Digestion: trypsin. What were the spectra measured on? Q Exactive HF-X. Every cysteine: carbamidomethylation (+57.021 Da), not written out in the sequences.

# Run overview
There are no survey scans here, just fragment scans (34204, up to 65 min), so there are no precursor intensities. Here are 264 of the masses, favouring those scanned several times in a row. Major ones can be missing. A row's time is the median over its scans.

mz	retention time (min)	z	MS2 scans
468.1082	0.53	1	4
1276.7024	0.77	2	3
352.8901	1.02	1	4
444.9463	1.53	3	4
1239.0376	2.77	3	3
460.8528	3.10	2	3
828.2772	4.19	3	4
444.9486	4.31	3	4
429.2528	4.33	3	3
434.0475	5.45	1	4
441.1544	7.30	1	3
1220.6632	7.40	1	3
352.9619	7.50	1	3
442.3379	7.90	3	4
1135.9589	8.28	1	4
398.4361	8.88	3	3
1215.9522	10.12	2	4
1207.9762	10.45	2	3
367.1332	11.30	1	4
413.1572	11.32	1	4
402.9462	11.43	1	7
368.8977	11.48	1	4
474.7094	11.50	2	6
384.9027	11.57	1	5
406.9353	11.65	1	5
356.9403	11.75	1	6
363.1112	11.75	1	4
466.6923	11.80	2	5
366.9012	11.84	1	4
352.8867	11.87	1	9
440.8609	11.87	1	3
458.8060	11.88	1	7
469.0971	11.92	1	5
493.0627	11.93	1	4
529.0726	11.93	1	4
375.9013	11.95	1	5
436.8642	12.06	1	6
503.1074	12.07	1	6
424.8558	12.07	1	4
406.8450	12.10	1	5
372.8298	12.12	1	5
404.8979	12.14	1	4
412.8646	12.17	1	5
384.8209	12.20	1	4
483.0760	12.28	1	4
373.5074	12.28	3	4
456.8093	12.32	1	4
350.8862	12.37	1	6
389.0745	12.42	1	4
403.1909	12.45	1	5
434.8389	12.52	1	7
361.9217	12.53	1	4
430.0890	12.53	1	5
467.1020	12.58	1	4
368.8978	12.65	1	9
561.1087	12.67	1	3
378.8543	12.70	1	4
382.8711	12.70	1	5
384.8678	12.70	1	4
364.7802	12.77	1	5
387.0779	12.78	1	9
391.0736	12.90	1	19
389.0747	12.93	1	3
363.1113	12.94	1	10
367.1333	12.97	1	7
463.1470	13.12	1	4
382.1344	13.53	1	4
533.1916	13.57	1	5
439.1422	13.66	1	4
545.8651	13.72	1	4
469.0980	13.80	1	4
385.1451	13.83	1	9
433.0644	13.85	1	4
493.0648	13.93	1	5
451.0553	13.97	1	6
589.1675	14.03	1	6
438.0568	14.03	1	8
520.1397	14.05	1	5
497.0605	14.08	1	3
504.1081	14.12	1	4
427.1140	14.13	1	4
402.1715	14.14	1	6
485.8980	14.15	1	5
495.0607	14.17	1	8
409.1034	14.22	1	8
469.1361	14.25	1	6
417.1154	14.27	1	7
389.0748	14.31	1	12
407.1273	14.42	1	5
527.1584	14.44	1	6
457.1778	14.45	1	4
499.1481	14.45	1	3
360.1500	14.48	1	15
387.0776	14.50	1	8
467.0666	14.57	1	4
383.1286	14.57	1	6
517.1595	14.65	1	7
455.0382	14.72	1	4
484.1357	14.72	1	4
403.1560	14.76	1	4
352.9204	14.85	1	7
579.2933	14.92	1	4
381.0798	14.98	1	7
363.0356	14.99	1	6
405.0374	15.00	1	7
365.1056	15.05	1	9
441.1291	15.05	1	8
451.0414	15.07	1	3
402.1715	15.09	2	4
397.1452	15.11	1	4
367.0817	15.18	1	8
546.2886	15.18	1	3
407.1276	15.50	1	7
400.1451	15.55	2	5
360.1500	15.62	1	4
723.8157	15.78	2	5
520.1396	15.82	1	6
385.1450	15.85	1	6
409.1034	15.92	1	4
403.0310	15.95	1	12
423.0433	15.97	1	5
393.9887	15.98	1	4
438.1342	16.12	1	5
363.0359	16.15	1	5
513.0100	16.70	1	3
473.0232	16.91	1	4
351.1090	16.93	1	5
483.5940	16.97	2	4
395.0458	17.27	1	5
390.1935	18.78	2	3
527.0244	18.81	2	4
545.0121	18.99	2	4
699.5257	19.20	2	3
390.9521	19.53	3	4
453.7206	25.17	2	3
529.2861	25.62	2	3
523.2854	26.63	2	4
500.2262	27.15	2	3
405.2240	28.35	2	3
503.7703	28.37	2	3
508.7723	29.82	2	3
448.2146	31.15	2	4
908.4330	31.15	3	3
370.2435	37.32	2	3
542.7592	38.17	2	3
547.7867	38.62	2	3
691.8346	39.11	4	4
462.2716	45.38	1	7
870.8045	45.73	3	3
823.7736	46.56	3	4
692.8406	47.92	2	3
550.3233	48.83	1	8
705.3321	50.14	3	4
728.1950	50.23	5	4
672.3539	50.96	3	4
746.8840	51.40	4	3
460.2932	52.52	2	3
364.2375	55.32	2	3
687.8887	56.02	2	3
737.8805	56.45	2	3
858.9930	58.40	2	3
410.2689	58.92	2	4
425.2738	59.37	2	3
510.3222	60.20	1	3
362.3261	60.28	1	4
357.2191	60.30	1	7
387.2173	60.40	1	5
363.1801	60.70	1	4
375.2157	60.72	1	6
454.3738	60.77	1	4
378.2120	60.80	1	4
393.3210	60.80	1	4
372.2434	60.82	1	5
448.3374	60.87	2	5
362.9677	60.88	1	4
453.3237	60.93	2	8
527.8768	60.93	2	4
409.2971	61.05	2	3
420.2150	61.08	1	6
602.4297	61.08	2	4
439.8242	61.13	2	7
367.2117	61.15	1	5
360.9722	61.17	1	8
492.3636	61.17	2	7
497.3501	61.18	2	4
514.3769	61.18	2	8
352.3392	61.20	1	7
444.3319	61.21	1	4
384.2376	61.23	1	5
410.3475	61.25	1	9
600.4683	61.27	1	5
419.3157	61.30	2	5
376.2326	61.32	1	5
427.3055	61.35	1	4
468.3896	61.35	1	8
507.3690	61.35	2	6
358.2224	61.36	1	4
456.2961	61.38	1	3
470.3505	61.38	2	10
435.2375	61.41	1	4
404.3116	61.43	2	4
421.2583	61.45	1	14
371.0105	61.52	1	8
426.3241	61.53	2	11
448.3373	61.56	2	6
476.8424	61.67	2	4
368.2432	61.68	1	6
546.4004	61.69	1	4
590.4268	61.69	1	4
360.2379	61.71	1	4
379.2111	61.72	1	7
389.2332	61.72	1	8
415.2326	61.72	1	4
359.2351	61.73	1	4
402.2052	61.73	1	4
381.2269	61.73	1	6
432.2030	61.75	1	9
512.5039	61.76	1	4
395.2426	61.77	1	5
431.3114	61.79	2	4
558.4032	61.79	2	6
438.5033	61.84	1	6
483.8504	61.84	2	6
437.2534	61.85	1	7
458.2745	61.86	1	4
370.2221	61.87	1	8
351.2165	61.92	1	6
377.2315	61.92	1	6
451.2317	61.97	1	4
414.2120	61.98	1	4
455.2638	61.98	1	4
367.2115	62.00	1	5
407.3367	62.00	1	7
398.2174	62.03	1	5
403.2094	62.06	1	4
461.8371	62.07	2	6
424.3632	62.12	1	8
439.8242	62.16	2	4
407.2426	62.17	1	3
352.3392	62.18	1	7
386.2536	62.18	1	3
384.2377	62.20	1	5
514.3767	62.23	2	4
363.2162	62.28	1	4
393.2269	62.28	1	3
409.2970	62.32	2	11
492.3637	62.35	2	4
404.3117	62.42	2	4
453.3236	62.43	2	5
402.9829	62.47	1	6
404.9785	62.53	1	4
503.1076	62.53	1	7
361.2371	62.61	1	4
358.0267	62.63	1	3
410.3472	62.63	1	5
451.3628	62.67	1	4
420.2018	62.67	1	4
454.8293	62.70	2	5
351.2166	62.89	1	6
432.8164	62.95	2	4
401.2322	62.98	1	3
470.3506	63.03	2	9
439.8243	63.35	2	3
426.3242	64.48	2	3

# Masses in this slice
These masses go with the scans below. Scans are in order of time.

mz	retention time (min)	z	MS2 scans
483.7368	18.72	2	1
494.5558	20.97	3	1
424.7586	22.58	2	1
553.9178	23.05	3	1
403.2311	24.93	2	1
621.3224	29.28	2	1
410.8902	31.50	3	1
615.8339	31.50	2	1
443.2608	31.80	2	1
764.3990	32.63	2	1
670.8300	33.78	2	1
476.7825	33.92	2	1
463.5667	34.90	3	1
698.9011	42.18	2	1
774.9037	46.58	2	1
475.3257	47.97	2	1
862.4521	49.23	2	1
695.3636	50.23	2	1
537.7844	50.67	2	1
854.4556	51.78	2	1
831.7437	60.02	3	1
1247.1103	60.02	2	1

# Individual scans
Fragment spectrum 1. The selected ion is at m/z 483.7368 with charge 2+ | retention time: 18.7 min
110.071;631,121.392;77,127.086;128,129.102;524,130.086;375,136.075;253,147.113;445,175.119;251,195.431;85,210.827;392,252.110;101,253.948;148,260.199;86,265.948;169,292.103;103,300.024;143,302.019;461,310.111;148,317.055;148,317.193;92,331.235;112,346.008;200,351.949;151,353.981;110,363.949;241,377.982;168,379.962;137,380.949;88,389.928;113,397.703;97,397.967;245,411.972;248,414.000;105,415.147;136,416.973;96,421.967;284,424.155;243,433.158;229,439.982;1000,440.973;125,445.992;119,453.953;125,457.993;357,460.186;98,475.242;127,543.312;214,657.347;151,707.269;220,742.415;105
Fragment matches:
y1+: 147.113
y2+: 260.199
y3+: 331.235
y5+: 543.312
y6+: 657.347
y7++: 397.703
b3+: 310.111
b4+: 424.155
b7+: 707.269
y1-H2O+: 129.102
y1-NH3+: 130.086
b3-H2O+: 292.103
imm H: 110.071
Best candidate: DGHNPDAIK - near certain, 99%

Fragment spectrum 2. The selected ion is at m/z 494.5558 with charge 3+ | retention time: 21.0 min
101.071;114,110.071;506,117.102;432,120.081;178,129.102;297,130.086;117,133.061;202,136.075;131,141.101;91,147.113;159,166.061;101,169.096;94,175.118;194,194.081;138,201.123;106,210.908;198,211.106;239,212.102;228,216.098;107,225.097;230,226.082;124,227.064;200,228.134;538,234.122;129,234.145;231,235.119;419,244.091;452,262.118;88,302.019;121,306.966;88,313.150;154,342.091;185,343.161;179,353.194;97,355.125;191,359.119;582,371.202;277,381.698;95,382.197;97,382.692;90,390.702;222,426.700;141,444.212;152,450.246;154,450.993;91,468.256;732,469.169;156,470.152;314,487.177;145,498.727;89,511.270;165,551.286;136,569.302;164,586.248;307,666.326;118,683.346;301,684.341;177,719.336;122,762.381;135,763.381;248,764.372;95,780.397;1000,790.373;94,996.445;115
Fragment matches:
y1+: 175.118
y4+: 511.270
y7++: 426.700
y9+: 996.445
y9++: 498.727
b2+: 262.118
a2+: 234.122
imm Q: 101.071
imm H: 110.071
imm F: 120.081
Best candidate: NFSHGSPEDHQAR - toss-up, 60% or something else - toss-up, 40%

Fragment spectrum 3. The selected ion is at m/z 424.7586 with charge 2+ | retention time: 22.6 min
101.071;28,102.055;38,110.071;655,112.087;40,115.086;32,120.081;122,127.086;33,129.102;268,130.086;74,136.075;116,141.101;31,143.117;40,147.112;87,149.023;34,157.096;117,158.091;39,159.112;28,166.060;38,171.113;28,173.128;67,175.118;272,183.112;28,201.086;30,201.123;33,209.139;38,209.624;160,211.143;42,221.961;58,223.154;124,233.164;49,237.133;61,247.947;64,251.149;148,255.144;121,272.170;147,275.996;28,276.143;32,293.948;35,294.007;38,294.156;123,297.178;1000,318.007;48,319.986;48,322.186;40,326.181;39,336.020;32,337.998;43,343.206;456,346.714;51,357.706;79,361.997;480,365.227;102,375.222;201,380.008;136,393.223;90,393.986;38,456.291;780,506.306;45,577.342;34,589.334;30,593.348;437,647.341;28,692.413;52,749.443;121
Fragment matches:
y1+: 175.118
y2+: 272.170
y3+: 343.206
y4+: 456.291
y5+: 593.348
y5++: 297.178
y6+: 692.413
y6++: 346.714
y7+: 749.443
y7++: 375.222
b2+: 157.096
b4+: 393.223
b5+: 506.306
b6+: 577.342
y1-NH3+: 158.091
y2-NH3+: 255.144
y3-NH3+: 326.181
a2+: 129.102
a4+: 365.227
VH-CO internal: 209.139
HL-CO internal: 223.154
VH internal: 237.133
HL internal: 251.149
GVH internal: 294.156
HLA internal: 322.186
imm H: 110.071
imm R-NH3: 112.087
Best candidate: VGVHLAPR - near certain, 99%

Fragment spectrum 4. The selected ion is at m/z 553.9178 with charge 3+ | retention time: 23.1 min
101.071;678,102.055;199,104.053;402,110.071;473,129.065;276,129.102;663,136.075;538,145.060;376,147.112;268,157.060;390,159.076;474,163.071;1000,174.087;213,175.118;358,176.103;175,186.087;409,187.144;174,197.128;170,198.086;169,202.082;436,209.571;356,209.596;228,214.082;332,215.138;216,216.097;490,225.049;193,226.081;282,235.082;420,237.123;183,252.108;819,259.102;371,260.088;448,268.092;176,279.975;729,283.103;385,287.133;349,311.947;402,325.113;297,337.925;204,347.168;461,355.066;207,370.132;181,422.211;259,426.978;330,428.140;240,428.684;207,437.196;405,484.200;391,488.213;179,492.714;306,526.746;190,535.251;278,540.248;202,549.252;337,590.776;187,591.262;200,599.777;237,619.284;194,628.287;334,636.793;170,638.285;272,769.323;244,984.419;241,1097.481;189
Fragment matches:
y2+: 163.071
b2+: 252.108
b5+: 638.285
b6+: 769.323
b7++: 428.684
b8+: 984.419
b8++: 492.714
b9++: 549.252
b10++: 599.777
b11++: 628.287
y2-H2O+: 145.060
y3-H2O+: 259.102
y3-NH3+: 260.088
b2-NH3+: 235.082
b8-NH3++: 484.200
b9-H2O++: 540.248
b10-H2O++: 590.776
b10-NH3++: 591.262
b11-H2O++: 619.284
TGQ internal: 287.133
imm Q: 101.071
imm E: 102.055
imm M: 104.053
imm H: 110.071
Best candidate: NHKEEMSQLTGQNSG - near certain, 99%

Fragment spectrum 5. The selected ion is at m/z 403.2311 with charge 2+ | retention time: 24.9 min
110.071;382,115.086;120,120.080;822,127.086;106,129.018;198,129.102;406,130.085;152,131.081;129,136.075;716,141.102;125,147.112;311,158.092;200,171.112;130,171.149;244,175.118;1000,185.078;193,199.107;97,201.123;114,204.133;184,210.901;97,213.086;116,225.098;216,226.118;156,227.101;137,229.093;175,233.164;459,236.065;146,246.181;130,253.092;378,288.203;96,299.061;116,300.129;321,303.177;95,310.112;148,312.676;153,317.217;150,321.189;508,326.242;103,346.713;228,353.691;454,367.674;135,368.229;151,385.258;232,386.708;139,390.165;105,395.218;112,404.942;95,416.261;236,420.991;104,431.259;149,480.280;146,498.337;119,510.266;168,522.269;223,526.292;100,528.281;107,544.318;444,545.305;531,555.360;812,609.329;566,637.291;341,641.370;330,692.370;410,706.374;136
Fragment matches:
y1+: 147.112
y2+: 246.181
y3+: 317.217
y5+: 431.259
y6+: 545.305
y7+: 692.370
y1-H2O+: 129.102
y1-NH3+: 130.085
y6-NH3+: 528.281
a2+: 233.164
NGG internal: 229.093
NGGA internal: 300.129
imm F: 120.080
Best candidate: IFNGGAVK - near certain, 99%

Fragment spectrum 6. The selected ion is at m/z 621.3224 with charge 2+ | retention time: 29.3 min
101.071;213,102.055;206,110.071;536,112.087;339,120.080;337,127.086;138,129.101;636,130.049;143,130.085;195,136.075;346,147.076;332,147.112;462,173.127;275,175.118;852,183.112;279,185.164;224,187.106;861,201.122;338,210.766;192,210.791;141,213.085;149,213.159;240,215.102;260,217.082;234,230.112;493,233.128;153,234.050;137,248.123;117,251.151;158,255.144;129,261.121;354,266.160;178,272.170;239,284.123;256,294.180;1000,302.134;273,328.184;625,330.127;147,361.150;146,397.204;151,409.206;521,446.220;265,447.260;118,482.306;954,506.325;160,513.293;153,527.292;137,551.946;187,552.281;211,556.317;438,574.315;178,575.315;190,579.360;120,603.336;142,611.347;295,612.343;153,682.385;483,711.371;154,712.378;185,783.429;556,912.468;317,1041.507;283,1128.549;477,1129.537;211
Fragment matches:
y1+: 175.118
y2+: 272.170
y4+: 482.306
y5+: 611.347
y6+: 682.385
y7+: 783.429
y8+: 912.468
y9+: 1041.507
y10+: 1128.549
b2+: 201.122
y2-NH3+: 255.144
b2-H2O+: 183.112
a2+: 173.127
ETA-H2O internal: 284.123
ETA internal: 302.134
imm E: 102.055
imm R-NH3: 112.087
Best candidate: ISEETAEPIPR - near certain, 99%

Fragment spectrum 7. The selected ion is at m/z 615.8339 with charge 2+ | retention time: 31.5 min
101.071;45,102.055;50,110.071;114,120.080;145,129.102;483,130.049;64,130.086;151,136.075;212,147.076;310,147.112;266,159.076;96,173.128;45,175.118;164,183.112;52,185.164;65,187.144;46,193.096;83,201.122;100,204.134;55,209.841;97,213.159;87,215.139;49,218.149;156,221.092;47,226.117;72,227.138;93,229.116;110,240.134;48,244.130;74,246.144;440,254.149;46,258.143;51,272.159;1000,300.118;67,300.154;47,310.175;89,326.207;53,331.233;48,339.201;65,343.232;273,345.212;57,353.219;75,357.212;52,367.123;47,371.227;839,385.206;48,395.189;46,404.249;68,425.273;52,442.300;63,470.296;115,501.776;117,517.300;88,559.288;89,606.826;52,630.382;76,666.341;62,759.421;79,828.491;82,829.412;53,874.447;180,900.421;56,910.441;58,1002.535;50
Fragment matches:
y1+: 147.112
y2+: 218.149
y3+: 331.233
y5+: 517.300
y6+: 630.382
y7+: 759.421
y8+: 874.447
y9+: 1002.535
y9++: 501.776
y10++: 559.288
b2+: 229.116
b3+: 357.212
b8+: 900.421
y1-H2O+: 129.102
y1-NH3+: 130.086
b3-H2O+: 339.201
a2+: 201.122
prec-H2O++: 606.826
ELG internal: 300.154
imm E: 102.055
Best candidate: LDKDELGEIAK - near certain, 99%

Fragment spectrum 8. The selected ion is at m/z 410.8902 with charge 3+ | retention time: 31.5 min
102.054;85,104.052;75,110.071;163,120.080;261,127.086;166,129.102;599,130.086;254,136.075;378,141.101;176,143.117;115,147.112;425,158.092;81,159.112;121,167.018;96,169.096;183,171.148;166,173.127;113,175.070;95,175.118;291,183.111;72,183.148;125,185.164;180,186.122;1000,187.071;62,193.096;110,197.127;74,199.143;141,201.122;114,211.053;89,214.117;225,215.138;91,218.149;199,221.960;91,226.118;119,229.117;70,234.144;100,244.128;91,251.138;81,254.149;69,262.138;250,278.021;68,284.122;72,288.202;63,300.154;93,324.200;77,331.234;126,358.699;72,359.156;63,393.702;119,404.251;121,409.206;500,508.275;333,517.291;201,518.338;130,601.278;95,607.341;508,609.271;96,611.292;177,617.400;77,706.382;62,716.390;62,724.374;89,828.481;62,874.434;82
The same neutral mass as scan 7, in a different charge state and at about the same time. Shared peaks include that scan's b2+, y1+, y2+, y3+, y5+ and y8+.
Fragment matches:
y1+: 147.112
y2+: 218.149
y3+: 331.234
y5+: 517.291
y8+: 874.434
b2+: 229.117
b5+: 601.278
y1-H2O+: 129.102
y1-NH3+: 130.086
a2+: 201.122
imm E: 102.054
Best candidate: LDKDELGEIAK - very likely, 90%

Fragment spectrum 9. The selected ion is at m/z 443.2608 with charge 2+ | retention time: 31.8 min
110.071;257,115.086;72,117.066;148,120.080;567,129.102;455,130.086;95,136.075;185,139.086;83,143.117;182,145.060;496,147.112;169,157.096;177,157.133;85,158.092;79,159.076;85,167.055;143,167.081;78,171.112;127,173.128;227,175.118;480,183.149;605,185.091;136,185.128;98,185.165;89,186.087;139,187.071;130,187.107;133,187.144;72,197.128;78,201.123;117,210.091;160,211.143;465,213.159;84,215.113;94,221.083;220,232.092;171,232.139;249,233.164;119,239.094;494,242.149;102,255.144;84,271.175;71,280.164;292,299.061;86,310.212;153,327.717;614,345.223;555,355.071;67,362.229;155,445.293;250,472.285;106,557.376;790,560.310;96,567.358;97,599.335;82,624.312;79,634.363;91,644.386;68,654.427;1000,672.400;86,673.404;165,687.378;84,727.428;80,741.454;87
Fragment matches:
y1+: 175.118
y2+: 232.139
y3+: 345.223
y5+: 557.376
y6+: 654.427
y6++: 327.717
y7+: 741.454
b2+: 145.060
b3+: 232.092
y1-NH3+: 158.092
y2-NH3+: 215.113
y7-H2O++: 362.229
a2+: 117.066
PLV internal: 310.212
Best candidate: SGSPLVIGR - near certain, 99%

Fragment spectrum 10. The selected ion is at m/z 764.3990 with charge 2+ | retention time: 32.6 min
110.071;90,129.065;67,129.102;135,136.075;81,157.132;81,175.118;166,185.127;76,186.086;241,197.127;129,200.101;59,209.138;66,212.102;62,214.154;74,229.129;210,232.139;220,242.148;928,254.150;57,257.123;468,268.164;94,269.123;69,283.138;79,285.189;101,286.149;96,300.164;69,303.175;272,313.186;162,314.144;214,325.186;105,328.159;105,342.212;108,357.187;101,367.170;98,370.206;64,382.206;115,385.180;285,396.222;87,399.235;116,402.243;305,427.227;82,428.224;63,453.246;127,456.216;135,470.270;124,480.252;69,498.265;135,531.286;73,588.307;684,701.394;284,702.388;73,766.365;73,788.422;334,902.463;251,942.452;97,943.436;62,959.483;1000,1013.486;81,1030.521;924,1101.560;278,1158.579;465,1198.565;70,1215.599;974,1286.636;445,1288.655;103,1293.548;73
Fragment matches:
y1+: 175.118
y2+: 232.139
y3+: 303.175
y4+: 402.243
y5+: 531.286
y6+: 588.307
y7+: 701.394
y8+: 788.422
y9+: 902.463
y10+: 959.483
y11+: 1030.521
y12+: 1101.560
y13+: 1158.579
y14+: 1215.599
y15+: 1286.636
b2+: 129.065
b3+: 242.148
b4+: 313.186
b5+: 370.206
b6+: 427.227
b7+: 498.265
y3-NH3+: 286.149
y10-NH3+: 942.452
y11-NH3+: 1013.486
y14-NH3+: 1198.565
a3+: 214.154
a4+: 285.189
a5+: 342.212
a6+: 399.235
a7+: 470.270
AI-CO internal: 157.132
AI internal: 185.127
AGG internal: 186.086
GAA internal: 200.101
AGGA internal: 257.123
AAGN internal: 314.144
Best candidate: GAIAGGAAGNSIGEVAGR - near certain, 99%

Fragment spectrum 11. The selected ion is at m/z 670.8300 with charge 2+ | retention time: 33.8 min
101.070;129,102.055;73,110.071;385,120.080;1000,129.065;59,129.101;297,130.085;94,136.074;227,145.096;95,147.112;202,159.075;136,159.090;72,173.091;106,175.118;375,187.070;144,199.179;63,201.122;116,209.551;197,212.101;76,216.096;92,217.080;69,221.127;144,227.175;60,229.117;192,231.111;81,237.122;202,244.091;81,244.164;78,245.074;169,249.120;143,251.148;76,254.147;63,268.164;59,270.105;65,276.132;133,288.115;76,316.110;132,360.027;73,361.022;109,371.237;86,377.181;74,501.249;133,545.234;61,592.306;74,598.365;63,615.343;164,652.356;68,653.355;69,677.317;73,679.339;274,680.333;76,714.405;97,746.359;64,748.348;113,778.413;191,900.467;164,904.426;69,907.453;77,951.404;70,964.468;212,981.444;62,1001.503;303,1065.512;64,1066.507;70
Fragment matches:
y1+: 147.112
y5+: 592.306
y6+: 679.339
y7+: 778.413
y8+: 907.453
y9+: 964.468
y10+: 1065.512
b2+: 129.065
b3+: 276.132
b4+: 377.181
y1-H2O+: 129.101
y1-NH3+: 130.085
y6-CH4SO+: 615.343
y7-CH4SO+: 714.405
y9-CH4SO+: 900.467
b6-H2O+: 545.234
a2+: 101.070
TGE-H2O internal: 270.105
TGE internal: 288.115
imm E: 102.055
imm F: 120.080
y10+ isotope: 1066.507
Best candidate: GAFTGEVSANM(ox)LK - near certain, 99%

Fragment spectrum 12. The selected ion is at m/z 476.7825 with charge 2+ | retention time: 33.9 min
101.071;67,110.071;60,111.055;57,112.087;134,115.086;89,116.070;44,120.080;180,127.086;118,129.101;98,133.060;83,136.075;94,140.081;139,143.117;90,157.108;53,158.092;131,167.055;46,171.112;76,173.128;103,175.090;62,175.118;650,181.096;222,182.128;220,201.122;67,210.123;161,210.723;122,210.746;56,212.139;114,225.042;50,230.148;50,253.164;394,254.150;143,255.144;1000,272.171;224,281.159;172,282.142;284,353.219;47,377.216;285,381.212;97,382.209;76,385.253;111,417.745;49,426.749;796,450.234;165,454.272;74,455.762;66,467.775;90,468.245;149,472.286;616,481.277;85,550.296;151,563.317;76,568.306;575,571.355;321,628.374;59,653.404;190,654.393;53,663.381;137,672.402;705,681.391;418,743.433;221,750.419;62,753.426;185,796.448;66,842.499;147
Fragment matches: no assignments
Best candidate: no reliable match

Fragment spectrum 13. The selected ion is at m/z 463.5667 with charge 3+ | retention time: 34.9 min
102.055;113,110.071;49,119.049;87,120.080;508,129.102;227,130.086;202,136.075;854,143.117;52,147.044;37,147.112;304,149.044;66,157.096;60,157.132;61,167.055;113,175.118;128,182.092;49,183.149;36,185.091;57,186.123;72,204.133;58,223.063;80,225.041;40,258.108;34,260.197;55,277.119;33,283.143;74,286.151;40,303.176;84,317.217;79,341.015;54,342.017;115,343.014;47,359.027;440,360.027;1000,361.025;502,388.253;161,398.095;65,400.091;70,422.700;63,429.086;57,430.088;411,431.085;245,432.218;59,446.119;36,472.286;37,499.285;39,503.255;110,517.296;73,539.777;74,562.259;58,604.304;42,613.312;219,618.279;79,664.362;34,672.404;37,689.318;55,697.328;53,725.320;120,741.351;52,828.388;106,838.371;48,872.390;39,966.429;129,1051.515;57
Fragment matches:
y1+: 147.112
y2+: 260.197
y3+: 317.217
y4+: 388.253
y5+: 517.296
y6+: 664.362
y9++: 539.777
y10++: 613.312
b5+: 725.320
b6+: 872.390
y1-H2O+: 129.102
y1-NH3+: 130.086
y5-H2O+: 499.285
y10-H2O++: 604.304
a2+: 283.143
a5+: 697.328
EAG internal: 258.108
FREE internal: 562.259
imm E: 102.055
imm F: 120.080
imm Y: 136.075
Best candidate: YFREEFEAGIK - near certain, 99%

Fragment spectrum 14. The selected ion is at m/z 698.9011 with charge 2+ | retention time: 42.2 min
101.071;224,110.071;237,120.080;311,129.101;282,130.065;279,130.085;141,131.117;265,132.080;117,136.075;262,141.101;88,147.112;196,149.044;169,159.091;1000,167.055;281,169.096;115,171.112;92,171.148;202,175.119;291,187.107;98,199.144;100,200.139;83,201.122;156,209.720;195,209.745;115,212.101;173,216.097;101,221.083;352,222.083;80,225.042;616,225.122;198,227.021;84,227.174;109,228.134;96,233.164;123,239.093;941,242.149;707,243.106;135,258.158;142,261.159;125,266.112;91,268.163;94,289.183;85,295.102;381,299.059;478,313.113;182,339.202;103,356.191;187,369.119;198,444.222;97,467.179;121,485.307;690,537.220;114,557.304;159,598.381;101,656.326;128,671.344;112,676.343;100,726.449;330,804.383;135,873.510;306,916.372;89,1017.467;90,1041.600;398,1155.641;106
Fragment matches:
y1+: 147.112
y3+: 289.183
y5+: 485.307
y6+: 598.381
y8+: 726.449
y9+: 873.510
y11+: 1041.600
y12+: 1155.641
b2+: 242.149
b3+: 356.191
b6+: 671.344
y1-H2O+: 129.101
y1-NH3+: 130.085
y2-H2O+: 200.139
y2-NH3+: 201.122
b2-NH3+: 225.122
PVA internal: 268.163
GALP internal: 339.202
PAFGA internal: 444.222
PAFGAL internal: 557.304
imm Q: 101.071
imm F: 120.080
Best candidate: LQNPAFGALPVAAK - near certain, 99%

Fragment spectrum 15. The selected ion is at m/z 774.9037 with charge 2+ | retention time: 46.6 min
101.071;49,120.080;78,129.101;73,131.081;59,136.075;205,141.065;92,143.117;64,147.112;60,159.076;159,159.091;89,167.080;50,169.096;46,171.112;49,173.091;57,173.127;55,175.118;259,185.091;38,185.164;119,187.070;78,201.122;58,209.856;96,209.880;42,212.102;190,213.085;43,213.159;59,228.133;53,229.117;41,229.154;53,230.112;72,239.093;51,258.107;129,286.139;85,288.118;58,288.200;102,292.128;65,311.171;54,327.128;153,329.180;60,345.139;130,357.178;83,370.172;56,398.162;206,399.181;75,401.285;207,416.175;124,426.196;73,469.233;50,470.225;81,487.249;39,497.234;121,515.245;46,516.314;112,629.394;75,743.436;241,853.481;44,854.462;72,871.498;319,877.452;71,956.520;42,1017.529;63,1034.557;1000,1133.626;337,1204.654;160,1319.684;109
Fragment matches:
y1+: 175.118
y2+: 288.200
y3+: 401.285
y4+: 516.314
y5+: 629.394
y6+: 743.436
y7+: 871.498
y8+: 1034.557
y9+: 1133.626
y10+: 1204.654
y11+: 1319.684
b2+: 159.076
b3+: 230.112
b4+: 345.139
b5+: 416.175
b6+: 515.245
y7-H2O+: 853.481
y7-NH3+: 854.462
y8-NH3+: 1017.529
b2-H2O+: 141.065
b3-H2O+: 212.102
b4-H2O+: 327.128
b5-H2O+: 398.162
b6-H2O+: 497.234
a2+: 131.081
a6+: 487.249
AV-CO internal: 143.117
AV internal: 171.112
TA internal: 173.091
AD internal: 187.070
LD-CO internal: 201.122
NL internal: 228.133
LD internal: 229.117
ADA internal: 258.107
DAV internal: 286.139
TAD internal: 288.118
YQ internal: 292.128
imm Q: 101.071
imm Y: 136.075
Best candidate: GTADAVYQNLDIIR - near certain, 99%

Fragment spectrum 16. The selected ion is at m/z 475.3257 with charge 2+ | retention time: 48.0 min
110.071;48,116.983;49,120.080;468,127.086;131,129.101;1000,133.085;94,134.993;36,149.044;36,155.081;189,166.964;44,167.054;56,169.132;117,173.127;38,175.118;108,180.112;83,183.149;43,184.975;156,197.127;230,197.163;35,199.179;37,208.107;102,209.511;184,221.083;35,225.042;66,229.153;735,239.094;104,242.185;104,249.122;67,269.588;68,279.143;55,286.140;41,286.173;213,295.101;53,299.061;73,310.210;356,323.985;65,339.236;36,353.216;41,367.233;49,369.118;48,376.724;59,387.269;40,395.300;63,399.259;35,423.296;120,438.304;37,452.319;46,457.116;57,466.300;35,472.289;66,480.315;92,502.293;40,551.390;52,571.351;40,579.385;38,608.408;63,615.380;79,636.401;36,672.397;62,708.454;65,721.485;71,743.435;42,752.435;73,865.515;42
Fragment matches:
y2+: 229.153
y3+: 286.173
y4+: 399.259
y7+: 708.454
b2+: 242.185
b3+: 339.236
b4+: 438.304
b5+: 551.390
b7+: 721.485
Best candidate: IKPVLLGPL - near certain, 99%

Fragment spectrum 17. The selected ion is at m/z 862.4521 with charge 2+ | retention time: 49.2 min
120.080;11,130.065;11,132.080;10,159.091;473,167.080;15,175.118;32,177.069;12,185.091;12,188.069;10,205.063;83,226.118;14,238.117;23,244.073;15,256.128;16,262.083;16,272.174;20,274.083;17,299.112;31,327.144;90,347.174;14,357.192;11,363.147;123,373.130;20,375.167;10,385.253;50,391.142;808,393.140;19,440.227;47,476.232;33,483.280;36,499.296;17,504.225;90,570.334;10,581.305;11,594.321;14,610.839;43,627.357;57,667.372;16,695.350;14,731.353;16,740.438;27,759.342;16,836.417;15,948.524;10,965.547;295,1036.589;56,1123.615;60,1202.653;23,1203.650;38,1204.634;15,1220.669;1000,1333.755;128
Fragment matches:
y1+: 175.118
y3+: 385.253
y4+: 499.296
y5+: 570.334
y6+: 627.357
y7+: 740.438
y9+: 965.547
y9++: 483.280
y10+: 1036.589
y11+: 1123.615
y12+: 1220.669
y12++: 610.839
y13+: 1333.755
y13++: 667.372
b2+: 205.063
b3+: 391.142
b4+: 504.225
b7+: 759.342
y9-NH3+: 948.524
y12-H2O+: 1202.653
y12-NH3+: 1203.650
b3-CH4SO+: 327.144
b3-H2O+: 373.130
b4-CH4SO+: 440.227
b7-CH4SO+: 695.350
a2+: 177.069
a3+: 363.147
a4+: 476.232
a7+: 731.353
PS-H2O internal: 167.080
PS internal: 185.091
PQ internal: 226.118
PSA-H2O internal: 238.117
PSA internal: 256.128
GWL internal: 357.192
PQLGAN internal: 581.305
PSAPQL internal: 594.321
imm W: 159.091
Best candidate: M(ox)GWLPSAPQLGANPLR - near certain, 99%

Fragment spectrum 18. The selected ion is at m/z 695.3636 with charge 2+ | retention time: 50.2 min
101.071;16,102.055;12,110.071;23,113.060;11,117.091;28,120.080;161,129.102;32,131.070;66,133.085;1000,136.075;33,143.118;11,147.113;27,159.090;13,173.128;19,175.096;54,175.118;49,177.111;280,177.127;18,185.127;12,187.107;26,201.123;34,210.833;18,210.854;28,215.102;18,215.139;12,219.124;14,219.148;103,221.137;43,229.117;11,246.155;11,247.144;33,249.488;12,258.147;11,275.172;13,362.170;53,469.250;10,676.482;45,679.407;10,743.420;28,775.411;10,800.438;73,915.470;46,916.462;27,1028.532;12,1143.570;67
Fragment matches:
y1+: 175.118
y2+: 246.155
y6+: 743.420
y7+: 800.438
y8+: 915.470
y9+: 1028.532
y10+: 1143.570
b2+: 247.144
b3+: 362.170
a2+: 219.148
imm F: 120.080
imm W: 159.090
Best candidate: FVDLDGPTWLAR - near certain, 99%

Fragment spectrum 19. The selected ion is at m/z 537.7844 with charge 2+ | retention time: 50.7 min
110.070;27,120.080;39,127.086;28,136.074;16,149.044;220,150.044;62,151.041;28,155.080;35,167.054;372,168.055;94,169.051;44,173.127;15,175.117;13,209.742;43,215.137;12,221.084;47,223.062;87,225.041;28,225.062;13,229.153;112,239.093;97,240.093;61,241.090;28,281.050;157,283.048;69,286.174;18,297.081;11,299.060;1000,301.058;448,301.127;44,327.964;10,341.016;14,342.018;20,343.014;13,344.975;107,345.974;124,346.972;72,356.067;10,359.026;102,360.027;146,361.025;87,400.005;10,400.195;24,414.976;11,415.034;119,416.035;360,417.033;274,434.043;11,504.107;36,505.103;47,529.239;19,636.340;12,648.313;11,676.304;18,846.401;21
Fragment matches:
y2+: 229.153
y3+: 286.174
b2+: 301.127
b3+: 400.195
b4+: 529.239
b5+: 676.304
b7+: 846.401
a5+: 648.313
imm H: 110.070
imm F: 120.080
imm Y: 136.074
Best candidate: YHVEFLGPL - likely, 80% or something else - long shot, 20%

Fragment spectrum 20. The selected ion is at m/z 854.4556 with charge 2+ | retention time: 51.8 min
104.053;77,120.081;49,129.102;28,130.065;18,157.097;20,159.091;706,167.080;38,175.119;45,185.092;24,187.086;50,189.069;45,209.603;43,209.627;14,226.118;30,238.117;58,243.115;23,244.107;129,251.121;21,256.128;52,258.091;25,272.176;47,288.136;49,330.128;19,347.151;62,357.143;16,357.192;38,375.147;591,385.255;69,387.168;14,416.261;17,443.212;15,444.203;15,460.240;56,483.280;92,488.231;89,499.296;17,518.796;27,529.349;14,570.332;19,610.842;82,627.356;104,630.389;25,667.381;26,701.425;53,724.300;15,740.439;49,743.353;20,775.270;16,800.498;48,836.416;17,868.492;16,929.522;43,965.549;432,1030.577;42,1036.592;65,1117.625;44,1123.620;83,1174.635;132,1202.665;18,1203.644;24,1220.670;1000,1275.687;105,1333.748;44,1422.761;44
Relative to scan 17, this peptide measures about 15.99 Da lighter. Shared peaks include that scan's y9+, y9++, y10+, y11+, y12+, y12++, y13+ and y13++. Moved by the same mass: that scan's b2+ to 189.069, b3+ to 375.147, b4+ to 488.231, b7+ to 743.353.
Fragment matches:
y1+: 175.119
y3+: 385.255
y4+: 499.296
y5+: 570.332
y6+: 627.356
y7+: 740.439
y8+: 868.492
y9+: 965.549
y9++: 483.280
y10+: 1036.592
y10++: 518.796
y11+: 1123.620
y12+: 1220.670
y12++: 610.842
y13+: 1333.748
y13++: 667.381
b2+: 189.069
b3+: 375.147
b4+: 488.231
b7+: 743.353
y12-H2O+: 1202.665
y12-NH3+: 1203.644
a3+: 347.151
a4+: 460.240
PS-CO internal: 157.097
PS-H2O internal: 167.080
PS internal: 185.092
PQ internal: 226.118
PSA-H2O internal: 238.117
GW internal: 244.107
PSA internal: 256.128
GWL internal: 357.192
imm M: 104.053
imm W: 159.091
Best candidate: MGWLPSAPQLGANPLR - near certain, 99%

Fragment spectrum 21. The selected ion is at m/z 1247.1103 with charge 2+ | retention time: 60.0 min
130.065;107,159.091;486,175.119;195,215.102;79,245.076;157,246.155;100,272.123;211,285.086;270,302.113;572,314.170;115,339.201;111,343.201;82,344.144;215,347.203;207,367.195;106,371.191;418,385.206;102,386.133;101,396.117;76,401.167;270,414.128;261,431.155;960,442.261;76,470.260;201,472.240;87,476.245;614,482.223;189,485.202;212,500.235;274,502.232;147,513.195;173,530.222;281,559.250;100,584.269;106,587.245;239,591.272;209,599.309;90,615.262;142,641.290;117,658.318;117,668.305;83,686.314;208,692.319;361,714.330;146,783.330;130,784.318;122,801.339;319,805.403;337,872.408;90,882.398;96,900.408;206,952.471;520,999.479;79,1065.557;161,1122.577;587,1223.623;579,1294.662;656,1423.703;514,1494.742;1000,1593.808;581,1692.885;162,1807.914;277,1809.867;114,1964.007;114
Fragment matches:
y1+: 175.119
y2+: 246.155
y3+: 347.203
y4+: 476.245
y5+: 591.272
y6+: 692.319
y7+: 805.403
y8+: 952.471
y9+: 1065.557
y10+: 1122.577
y11+: 1223.623
y12+: 1294.662
y13+: 1423.703
y14+: 1494.742
y15+: 1593.808
y16+: 1692.885
y17+: 1807.914
y19+: 1964.007
b2+: 302.113
b3+: 431.155
b4+: 530.222
b5+: 587.245
b6+: 686.314
b7+: 801.339
b8+: 900.408
b9+: 999.479
b2-NH3+: 285.086
b3-NH3+: 414.128
b4-NH3+: 513.195
b6-H2O+: 668.305
b7-H2O+: 783.330
b7-NH3+: 784.318
b8-H2O+: 882.398
a4+: 502.232
a5+: 559.250
a6+: 658.318
a8+: 872.408
VD internal: 215.102
N(deam)E internal: 245.076
GVD internal: 272.123
VDV internal: 314.170
N(deam)EV internal: 344.144
VGVD internal: 371.191
EVGV internal: 385.206
N(deam)EVG internal: 401.167
imm W: 159.091
Best candidate: WN(deam)EVGVDVVAEATGIFLTDETAR - very likely, 90%

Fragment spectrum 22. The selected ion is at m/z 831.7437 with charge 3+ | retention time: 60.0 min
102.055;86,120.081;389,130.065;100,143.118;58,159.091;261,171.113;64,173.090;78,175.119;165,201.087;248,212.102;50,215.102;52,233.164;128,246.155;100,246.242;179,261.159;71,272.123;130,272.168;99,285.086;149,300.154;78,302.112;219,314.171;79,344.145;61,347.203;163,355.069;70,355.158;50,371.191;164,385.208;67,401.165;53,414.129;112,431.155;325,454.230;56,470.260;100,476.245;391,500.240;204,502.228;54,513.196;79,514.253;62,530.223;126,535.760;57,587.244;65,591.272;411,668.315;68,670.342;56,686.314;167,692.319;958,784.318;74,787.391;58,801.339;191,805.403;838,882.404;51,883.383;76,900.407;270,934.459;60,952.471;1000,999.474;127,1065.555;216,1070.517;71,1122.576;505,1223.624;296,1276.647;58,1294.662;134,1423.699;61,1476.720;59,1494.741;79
The same neutral mass as scan 21, at another charge and at about the same time. Recurring here: scan 21's y7+, y8+, y9+, y10+, y11+, y12+, y13+ and y14+.
Fragment matches:
y1+: 175.119
y2+: 246.155
y3+: 347.203
y4+: 476.245
y5+: 591.272
y6+: 692.319
y7+: 805.403
y8+: 952.471
y9+: 1065.555
y10+: 1122.576
y11+: 1223.624
y12+: 1294.662
y13+: 1423.699
y14+: 1494.741
b2+: 302.112
b3+: 431.155
b4+: 530.223
b5+: 587.244
b6+: 686.314
b7+: 801.339
b8+: 900.407
b9+: 999.474
b10+: 1070.517
y7-H2O+: 787.391
y8-H2O+: 934.459
y12-H2O+: 1276.647
y14-H2O+: 1476.720
b2-NH3+: 285.086
b3-NH3+: 414.129
b4-NH3+: 513.196
b7-NH3+: 784.318
b8-H2O+: 882.404
b8-NH3+: 883.383
a4+: 502.228
VA-CO internal: 143.118
VA internal: 171.113
AT internal: 173.090
AE internal: 201.087
VD internal: 215.102
IF-CO internal: 233.164
IF internal: 261.159
GVD internal: 272.123
VAE internal: 300.154
VDV internal: 314.171
N(deam)EV internal: 344.145
VGVD internal: 371.191
EVGV internal: 385.208
N(deam)EVG internal: 401.165
imm E: 102.055
imm F: 120.081
imm W: 159.091
Best candidate: WN(deam)EVGVDVVAEATGIFLTDETAR - very likely, 90%

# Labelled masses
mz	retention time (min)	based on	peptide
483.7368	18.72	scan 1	DGHNPDAIK
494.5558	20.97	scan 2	NFSHGSPEDHQAR (uncertain)
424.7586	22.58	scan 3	VGVHLAPR
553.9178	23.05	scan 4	NHKEEMSQLTGQNSG
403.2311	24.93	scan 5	IFNGGAVK
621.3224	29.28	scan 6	ISEETAEPIPR
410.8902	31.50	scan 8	LDKDELGEIAK
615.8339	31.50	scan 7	LDKDELGEIAK
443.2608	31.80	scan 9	SGSPLVIGR
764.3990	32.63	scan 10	GAIAGGAAGNSIGEVAGR
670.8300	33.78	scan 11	GAFTGEVSANM(ox)LK
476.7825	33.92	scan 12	unknown
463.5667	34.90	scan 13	YFREEFEAGIK
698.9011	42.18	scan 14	LQNPAFGALPVAAK
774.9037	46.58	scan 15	GTADAVYQNLDIIR
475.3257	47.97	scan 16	IKPVLLGPL
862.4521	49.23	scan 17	M(ox)GWLPSAPQLGANPLR
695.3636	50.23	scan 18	FVDLDGPTWLAR
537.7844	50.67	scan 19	YHVEFLGPL (uncertain)
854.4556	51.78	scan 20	MGWLPSAPQLGANPLR
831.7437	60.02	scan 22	WN(deam)EVGVDVVAEATGIFLTDETAR
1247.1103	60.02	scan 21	WN(deam)EVGVDVVAEATGIFLTDETAR